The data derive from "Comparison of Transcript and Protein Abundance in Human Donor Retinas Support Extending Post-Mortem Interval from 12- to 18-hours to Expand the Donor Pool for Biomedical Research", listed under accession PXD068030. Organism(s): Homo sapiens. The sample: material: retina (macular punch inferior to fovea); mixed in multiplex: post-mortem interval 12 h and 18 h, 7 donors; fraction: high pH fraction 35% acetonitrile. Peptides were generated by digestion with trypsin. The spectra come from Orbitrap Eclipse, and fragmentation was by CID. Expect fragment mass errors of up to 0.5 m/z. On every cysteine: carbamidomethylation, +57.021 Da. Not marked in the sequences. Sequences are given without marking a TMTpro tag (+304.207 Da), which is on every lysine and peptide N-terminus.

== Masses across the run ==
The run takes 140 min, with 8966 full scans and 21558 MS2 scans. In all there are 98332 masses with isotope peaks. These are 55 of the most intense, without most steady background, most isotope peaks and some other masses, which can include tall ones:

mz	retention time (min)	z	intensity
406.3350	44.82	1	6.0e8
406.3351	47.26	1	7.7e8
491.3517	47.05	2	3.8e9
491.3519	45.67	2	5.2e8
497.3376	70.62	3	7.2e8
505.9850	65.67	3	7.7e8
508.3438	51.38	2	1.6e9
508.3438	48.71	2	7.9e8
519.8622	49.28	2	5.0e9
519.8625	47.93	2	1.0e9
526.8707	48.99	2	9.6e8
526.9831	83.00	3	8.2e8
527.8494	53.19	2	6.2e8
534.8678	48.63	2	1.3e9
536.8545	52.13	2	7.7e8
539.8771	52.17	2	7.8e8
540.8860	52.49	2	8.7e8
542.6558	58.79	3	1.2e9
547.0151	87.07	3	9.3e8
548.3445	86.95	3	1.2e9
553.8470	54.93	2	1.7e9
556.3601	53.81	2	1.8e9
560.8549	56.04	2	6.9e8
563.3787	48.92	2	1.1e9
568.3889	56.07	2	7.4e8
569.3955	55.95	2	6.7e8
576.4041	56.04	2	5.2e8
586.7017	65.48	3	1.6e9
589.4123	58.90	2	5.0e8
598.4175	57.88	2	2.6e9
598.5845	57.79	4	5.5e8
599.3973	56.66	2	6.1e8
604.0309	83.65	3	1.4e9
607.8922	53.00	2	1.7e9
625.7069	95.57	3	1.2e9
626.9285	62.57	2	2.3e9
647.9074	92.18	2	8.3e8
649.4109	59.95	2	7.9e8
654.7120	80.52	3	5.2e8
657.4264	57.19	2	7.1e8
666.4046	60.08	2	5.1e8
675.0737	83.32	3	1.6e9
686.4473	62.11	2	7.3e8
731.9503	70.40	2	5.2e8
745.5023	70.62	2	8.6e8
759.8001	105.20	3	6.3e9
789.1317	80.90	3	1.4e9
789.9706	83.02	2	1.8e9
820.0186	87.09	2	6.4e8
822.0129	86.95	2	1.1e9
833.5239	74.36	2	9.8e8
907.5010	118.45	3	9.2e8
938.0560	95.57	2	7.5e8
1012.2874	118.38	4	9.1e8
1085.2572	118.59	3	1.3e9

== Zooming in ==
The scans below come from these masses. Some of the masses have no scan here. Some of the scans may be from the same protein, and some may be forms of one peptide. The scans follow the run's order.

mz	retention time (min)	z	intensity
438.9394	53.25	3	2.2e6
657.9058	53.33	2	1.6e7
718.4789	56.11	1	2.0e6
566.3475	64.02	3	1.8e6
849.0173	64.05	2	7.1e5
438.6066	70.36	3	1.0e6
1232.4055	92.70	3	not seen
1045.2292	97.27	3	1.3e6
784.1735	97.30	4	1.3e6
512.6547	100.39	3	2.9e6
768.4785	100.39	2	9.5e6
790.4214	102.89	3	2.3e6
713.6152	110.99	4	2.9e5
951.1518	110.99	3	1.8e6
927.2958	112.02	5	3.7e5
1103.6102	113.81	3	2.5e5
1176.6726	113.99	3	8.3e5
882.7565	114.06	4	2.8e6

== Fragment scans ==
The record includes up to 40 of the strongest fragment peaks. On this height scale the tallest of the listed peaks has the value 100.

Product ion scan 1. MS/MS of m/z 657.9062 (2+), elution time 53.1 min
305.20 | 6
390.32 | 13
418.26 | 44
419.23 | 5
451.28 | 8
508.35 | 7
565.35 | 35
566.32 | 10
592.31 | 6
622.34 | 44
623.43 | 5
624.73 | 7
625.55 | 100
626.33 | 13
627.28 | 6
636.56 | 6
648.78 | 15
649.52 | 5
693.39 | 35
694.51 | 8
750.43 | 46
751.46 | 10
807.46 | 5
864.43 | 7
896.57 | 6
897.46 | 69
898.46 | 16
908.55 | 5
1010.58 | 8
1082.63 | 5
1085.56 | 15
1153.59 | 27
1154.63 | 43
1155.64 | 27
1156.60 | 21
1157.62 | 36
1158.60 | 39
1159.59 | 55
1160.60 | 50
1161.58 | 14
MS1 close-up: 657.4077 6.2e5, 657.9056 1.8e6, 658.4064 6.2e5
Peak labels: 897.46: y7; 750.43: y6; 622.34: y4 or b3; 418.26: b1; 565.35: y3 or b2; 693.39: y5; 898.46: y7 isotope; 648.78: parent-H2O++; 390.32: a1; 751.46: y6 isotope; 451.28: y1; 694.51: y5 isotope; 864.43: b7; 508.35: y2; 419.23: b1 isotope; 807.46: b6
Best candidate: LFGAGGGK
Posterior probability: 99%

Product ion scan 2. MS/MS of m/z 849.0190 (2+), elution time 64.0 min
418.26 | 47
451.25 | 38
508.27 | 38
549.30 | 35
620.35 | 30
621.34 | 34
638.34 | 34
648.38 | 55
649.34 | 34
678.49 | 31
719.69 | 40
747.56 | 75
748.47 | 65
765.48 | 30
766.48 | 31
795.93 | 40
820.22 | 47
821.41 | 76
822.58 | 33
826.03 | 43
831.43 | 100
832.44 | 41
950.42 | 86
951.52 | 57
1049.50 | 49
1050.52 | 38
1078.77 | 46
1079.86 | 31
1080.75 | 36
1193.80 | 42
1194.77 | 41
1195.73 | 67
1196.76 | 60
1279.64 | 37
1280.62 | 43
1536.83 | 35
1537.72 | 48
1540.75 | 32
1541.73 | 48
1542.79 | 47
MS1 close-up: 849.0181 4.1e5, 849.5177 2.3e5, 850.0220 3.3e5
Peak labels: 950.42: y7; 747.56: b4; 951.52: y7 isotope; 648.38: b3; 1049.50: y8; 418.26: b1; 451.25: y1; 508.27: y2; 1050.52: y8 isotope; 1279.64: y10; 549.30: b2; 621.34: y3; 678.49: y4; 765.48: y5; 620.35: a3
Best candidate: IMVVGQSGLGK
Posterior probability: 99%

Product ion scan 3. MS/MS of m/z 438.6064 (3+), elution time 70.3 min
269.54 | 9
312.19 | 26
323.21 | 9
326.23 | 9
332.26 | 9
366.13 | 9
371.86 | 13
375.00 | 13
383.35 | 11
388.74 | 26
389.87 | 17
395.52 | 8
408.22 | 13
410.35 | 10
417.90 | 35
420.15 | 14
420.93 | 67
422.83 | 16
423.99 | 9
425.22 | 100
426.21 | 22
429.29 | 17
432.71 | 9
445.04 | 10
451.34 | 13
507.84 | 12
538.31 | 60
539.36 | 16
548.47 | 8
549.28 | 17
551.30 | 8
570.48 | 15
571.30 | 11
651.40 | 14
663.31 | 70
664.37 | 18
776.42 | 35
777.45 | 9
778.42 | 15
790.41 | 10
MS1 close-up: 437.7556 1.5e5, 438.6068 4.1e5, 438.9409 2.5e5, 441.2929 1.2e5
Peak labels: 425.22: y3; 663.31: b3; 538.31: y4; 776.42: b4; 388.74: b4++; 312.19: y2; 426.21: y3 isotope; 664.37: b3 isotope; 549.28: b2; 539.36: y4 isotope; 570.48: b7++; 651.40: y5; 408.22: a1 or y3-NH3; 383.35: y6++; 777.45: b4 isotope; 432.71: parent-H2O+++; 326.23: y5++
Best candidate: MLNLLIHR
Posterior probability: 99%

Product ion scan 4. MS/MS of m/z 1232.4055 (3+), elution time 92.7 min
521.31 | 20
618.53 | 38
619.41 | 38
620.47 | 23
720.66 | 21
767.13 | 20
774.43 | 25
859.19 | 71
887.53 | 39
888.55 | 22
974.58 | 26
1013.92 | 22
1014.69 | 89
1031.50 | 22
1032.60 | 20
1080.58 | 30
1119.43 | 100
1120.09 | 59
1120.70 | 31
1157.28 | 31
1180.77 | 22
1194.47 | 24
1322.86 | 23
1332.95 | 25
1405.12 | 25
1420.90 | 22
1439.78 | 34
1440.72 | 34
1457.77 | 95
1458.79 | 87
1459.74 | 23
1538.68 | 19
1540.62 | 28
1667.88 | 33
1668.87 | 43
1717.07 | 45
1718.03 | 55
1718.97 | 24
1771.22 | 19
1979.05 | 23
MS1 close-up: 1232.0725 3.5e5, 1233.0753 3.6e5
Peak labels: 1119.43: y16++; 1457.77: b11; 1458.79: b11 isotope; 859.19: y11++; 1718.03: y11 isotope; 1717.07: y11; 887.53: b5; 619.41: y3; 618.53: y6++; 1439.78: b11-H2O; 1440.72: b11-H2O isotope; 1667.88: b13; 1120.70: y5-H2O; 974.58: b6; 774.43: b4; 888.55: b5 isotope; 1013.92: y14++; 1031.50: b7; 767.13: y9++; 1538.68: b24++
Best candidate: NLLEISGPETVPLPNVPSIALPSKPAK selected as M+1
Posterior probability: 50%
Other possibilities: NLLEISGPETVPLPN(deam)VPSIALPSKPAK [30%]
Either deamidation, or the instrument picked a heavier isotope.

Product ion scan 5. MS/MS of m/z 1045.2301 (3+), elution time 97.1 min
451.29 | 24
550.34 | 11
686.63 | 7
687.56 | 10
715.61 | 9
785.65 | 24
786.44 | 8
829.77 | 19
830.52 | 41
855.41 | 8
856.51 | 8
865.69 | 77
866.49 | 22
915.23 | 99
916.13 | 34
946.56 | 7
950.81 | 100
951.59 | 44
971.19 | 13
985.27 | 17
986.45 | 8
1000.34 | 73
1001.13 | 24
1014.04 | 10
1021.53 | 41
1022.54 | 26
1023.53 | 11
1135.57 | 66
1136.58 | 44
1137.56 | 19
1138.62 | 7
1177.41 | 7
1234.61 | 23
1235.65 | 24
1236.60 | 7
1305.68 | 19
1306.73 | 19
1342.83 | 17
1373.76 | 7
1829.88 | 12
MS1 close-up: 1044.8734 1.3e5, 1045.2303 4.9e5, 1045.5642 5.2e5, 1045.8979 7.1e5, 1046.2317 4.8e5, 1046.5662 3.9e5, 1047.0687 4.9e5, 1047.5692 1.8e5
Peak labels: 950.81: b17++; 915.23: b16++; 865.69: b15++; 1000.34: b18++; 1135.57: y7; 1136.58: y7 isotope; 1021.53: y6; 1022.54: y6 isotope; 785.65: b13-H2O++; 451.29: y1; 1234.61: y8; 1306.73: y9 isotope; 1305.68: y9; 829.77: b14++; 550.34: y2; 715.61: b11++; 856.51: b15-H2O++
Best candidate: YVSFLAGCVAGSAAAVAVNPCDVVK
Posterior probability: 90%

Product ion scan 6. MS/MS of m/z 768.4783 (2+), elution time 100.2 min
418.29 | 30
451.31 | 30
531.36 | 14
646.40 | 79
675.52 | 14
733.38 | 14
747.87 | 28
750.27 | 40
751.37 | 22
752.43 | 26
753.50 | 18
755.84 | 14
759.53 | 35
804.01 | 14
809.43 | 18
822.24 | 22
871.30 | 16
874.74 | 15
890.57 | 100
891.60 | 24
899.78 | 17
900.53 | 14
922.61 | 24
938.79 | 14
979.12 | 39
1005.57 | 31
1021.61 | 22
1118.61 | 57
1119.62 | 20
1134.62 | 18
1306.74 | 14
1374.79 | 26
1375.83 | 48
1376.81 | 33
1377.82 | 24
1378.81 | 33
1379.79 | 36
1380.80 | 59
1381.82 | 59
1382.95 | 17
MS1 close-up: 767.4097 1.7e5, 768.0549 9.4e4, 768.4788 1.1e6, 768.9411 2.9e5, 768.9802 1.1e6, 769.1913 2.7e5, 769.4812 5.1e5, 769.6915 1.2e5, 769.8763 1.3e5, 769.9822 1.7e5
Peak labels: 890.57: y8; 646.40: b3; 1118.61: y10; 759.53: parent-H2O++; 1005.57: y9; 418.29: b1; 922.61: b5; 891.60: y8 isotope; 1021.61: b6; 1119.62: y10 isotope; 1134.62: b7; 809.43: b4; 531.36: b2
Best candidate: LLDYLVIVGAR
Posterior probability: 99%

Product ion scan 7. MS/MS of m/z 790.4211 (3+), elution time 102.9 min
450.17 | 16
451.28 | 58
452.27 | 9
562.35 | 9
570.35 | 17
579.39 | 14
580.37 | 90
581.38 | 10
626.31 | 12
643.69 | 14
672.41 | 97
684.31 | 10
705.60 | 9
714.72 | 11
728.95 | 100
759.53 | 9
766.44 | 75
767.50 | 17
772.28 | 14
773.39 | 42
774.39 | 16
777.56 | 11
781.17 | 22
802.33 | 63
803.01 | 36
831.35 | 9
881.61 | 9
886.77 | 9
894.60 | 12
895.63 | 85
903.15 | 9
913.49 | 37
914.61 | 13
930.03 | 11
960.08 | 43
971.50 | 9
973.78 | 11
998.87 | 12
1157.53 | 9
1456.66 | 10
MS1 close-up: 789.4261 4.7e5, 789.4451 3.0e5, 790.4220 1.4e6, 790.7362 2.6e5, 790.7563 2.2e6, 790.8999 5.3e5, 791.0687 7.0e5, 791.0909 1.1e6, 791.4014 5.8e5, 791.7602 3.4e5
Peak labels: 728.95: b10++; 672.41: b9++; 580.37: y2; 895.63: b12++; 766.44: y3; 802.33: b11++; 451.28: y1; 960.08: b13++; 773.39: b4; 913.49: y4; 767.50: y3 isotope; 570.35: b7-H2O++; 774.39: b4 isotope; 643.69: b8++; 579.39: b7++; 914.61: y4 isotope; 626.31: b3; 1456.66: b10; 581.38: y2 isotope; 1157.53: b7; 452.27: y1 isotope; 971.50: b6; 562.35: y2-H2O
Best candidate: GTYFPTWEGLFWEK
Posterior probability: 99%

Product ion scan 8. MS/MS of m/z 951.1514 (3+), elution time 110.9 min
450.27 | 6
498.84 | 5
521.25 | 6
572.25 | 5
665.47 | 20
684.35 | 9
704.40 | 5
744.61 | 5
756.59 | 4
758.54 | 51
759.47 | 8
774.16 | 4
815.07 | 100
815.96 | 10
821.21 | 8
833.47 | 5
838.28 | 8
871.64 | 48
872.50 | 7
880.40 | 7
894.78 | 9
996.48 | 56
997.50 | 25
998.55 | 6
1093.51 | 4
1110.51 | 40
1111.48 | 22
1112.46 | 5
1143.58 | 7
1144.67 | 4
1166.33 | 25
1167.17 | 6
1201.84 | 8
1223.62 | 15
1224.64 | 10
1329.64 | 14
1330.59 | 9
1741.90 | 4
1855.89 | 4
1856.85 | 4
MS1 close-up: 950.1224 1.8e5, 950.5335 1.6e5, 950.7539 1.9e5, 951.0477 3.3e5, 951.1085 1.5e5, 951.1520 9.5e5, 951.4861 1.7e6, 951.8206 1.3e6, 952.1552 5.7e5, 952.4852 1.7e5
Peak labels: 815.07: b11++; 996.48: y8 or b6; 758.54: b10++; 871.64: b12++; 1110.51: y9; 1166.33: b17++; 1111.48: y9 isotope; 665.47: b9++; 1223.62: y10 or y20++; 1329.64: b9; 684.35: y5; 1330.59: b9 isotope; 1201.84: b18++; 1143.58: b7; 521.25: y4; 450.27: y3; 704.40: b4; 833.47: b5; 572.25: b7++; 1144.67: b7 isotope; 1093.51: y9-NH3; 1741.90: b12
Best candidate: TQAVEYFGEWILNPTNYAFQR
Posterior probability: 99%

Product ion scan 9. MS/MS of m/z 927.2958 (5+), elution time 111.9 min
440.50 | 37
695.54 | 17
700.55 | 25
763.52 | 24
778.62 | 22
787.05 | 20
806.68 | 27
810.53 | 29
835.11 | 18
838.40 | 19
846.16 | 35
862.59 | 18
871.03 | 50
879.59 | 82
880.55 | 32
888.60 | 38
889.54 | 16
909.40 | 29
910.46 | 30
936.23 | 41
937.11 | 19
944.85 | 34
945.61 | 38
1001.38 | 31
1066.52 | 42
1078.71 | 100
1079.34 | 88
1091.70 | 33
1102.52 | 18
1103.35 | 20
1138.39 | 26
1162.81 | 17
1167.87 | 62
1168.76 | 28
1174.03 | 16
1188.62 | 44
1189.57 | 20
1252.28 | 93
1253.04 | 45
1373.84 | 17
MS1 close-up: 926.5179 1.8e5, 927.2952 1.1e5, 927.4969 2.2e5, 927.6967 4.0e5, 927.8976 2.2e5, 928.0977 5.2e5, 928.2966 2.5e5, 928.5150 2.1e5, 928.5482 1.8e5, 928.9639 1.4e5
Peak labels: 1078.71: b27+++; 1252.28: b33+++; 879.59: y7; 1167.87: b30+++; 888.60: b14++; 440.50: y7++; 880.55: y7 isotope; 806.68: y22+++; 1138.39: y20++; 700.55: y13++; 778.62: y14++; 838.40: b13++; 1102.52: y19++; 835.11: y15++; 862.59: y7-NH3; 1174.03: y21++
Best candidate: AMAVLTDHPYASLTLPDDAAADCLFLRPGLPGVPPFLLHR
Posterior probability: 90%

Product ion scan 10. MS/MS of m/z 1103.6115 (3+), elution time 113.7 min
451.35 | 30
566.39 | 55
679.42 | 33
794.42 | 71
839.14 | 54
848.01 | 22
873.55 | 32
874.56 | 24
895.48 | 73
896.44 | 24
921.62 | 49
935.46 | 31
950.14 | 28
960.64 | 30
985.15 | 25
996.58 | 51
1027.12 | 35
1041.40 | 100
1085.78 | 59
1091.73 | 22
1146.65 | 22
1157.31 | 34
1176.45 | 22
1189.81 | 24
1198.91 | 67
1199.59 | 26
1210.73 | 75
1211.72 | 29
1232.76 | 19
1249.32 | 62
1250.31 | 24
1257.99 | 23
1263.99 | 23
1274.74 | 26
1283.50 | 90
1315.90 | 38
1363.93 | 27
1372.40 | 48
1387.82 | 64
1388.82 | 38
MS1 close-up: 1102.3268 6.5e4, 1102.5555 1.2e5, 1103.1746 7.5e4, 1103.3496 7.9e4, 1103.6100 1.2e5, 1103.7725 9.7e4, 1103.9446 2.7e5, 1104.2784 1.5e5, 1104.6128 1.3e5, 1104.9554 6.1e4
Peak labels: 1210.73: y8; 895.48: y5; 794.42: y4; 1198.91: b20-H2O++; 1387.82: b10; 1249.32: b21-H2O++; 566.39: y2; 839.14: b13-H2O++; 996.58: y6; 921.62: b14++; 1372.40: b23++; 1388.82: b10 isotope; 1315.90: b22++; 1157.31: b19++; 679.42: y3; 873.55: b5; 960.64: b6; 451.35: y1; 1211.72: y8 isotope; 950.14: b15++; 1274.74: b9; 896.44: y5 isotope; 848.01: b13++; 1146.65: b8 or y18++
Best candidate: ILQTLSGEQIGSYFGSILTTTDIDK
Posterior probability: 99%

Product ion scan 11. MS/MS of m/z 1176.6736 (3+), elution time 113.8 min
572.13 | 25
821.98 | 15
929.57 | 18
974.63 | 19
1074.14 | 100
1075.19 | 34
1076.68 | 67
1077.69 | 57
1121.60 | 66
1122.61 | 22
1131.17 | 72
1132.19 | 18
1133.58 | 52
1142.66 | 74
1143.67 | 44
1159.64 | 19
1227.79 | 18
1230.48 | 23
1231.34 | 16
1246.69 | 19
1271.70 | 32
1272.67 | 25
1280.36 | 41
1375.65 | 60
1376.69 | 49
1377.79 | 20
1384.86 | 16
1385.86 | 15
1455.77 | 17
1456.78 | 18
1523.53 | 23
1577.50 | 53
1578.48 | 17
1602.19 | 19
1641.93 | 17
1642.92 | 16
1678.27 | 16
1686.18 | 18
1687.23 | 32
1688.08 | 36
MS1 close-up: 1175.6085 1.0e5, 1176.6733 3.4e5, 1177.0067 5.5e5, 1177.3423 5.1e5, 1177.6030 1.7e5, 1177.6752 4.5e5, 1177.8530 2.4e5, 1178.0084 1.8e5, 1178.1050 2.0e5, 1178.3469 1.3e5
Peak labels: 1142.66: y7; 1076.68: b9; 1375.65: b12; 1077.69: b9 isotope; 1133.58: b10; 1376.69: b12 isotope; 1143.67: y7 isotope; 1271.70: y8; 572.13: y7++; 1272.67: y8 isotope; 1246.69: b11; 1456.78: y10 isotope; 1455.77: y10; 1641.93: y11; 1384.86: y9; 1642.92: y11 isotope; 821.98: b15-H2O++ or y11++; 1385.86: y9 isotope
Best candidate: APALGGSFAGLEPMGLLWALEPEKPLVR
Posterior probability: 90%

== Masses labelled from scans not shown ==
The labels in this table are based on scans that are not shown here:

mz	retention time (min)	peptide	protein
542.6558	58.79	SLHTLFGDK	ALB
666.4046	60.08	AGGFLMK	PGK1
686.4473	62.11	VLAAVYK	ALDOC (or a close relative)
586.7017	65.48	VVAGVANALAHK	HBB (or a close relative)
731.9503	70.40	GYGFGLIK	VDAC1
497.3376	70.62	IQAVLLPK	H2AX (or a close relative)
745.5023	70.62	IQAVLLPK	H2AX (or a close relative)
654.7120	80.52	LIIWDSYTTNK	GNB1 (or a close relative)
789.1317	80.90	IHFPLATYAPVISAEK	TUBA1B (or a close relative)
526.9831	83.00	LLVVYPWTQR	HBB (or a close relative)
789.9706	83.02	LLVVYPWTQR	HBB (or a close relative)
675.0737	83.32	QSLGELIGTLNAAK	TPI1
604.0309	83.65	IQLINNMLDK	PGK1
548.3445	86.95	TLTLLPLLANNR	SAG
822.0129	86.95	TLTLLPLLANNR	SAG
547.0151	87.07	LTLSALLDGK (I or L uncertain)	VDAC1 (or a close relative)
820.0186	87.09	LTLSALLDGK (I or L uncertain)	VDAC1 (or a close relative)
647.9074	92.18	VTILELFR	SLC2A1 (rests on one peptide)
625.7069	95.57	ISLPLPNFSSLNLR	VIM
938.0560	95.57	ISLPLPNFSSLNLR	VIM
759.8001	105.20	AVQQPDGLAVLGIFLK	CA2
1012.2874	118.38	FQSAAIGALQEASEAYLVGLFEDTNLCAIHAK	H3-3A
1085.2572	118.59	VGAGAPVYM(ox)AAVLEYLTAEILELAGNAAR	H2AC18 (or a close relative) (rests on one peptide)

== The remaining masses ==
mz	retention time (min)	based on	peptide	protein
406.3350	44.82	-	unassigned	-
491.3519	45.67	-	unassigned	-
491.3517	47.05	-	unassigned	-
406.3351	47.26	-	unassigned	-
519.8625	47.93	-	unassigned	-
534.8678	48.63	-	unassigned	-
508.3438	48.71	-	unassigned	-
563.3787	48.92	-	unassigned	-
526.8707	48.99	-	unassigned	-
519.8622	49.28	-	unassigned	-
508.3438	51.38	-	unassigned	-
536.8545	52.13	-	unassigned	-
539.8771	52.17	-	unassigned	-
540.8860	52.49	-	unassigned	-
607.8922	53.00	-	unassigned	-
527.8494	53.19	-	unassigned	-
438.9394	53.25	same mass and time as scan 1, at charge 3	LFGAGGGK	CHMP4B
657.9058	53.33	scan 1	LFGAGGGK	CHMP4B
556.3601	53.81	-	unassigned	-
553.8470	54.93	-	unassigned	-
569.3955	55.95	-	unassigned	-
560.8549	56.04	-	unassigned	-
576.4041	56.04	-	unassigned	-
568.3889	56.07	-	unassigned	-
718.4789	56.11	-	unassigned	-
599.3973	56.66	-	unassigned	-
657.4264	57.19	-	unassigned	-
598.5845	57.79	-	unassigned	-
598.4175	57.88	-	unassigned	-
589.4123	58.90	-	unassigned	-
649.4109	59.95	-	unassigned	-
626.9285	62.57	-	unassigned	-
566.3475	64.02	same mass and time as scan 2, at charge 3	IMVVGQSGLGK	SEPTIN9 (or a close relative)
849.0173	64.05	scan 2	IMVVGQSGLGK	SEPTIN9 (or a close relative)
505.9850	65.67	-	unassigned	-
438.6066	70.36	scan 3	MLNLLIHR	PRPF8
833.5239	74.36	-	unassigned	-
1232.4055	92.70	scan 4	NLLEISGPETVPLPNVPSIALPSKPAK selected as M+1 (uncertain)	CHMP4B, if the peptide is right
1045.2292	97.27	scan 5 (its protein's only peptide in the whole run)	YVSFLAGCVAGSAAAVAVNPCDVVK	SLC25A22 (rests on one peptide)
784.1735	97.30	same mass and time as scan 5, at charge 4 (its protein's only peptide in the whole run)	YVSFLAGCVAGSAAAVAVNPCDVVK	SLC25A22 (rests on one peptide)
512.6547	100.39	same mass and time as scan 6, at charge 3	LLDYLVIVGAR	MADD
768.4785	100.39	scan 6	LLDYLVIVGAR	MADD
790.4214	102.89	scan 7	GTYFPTWEGLFWEK	PRPF8
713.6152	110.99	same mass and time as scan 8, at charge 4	TQAVEYFGEWILNPTNYAFQR	MADD
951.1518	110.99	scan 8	TQAVEYFGEWILNPTNYAFQR	MADD
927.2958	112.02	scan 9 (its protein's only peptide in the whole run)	AMAVLTDHPYASLTLPDDAAADCLFLRPGLPGVPPFLLHR	DDAH2 (rests on one peptide)
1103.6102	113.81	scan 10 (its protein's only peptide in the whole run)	ILQTLSGEQIGSYFGSILTTTDIDK	ITGA1 (rests on one peptide)
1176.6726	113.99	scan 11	APALGGSFAGLEPMGLLWALEPEKPLVR	ACOT1 (or a close relative)
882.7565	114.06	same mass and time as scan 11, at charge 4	APALGGSFAGLEPMGLLWALEPEKPLVR	ACOT1 (or a close relative)
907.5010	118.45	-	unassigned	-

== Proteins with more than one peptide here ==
- Scans 3 and 7: 2 peptides of Pre-mRNA-processing-splicing factor 8 (PRPF8, Q6P2Q9). These scans cover residues 503-510 and 1492-1505 of its 2335 residues.
- Scans 6 and 8: 2 peptides of MAP kinase-activating death domain protein (MADD, Q8WXG6). These scans cover residues 11-21 and 545-565 of its 1647 residues.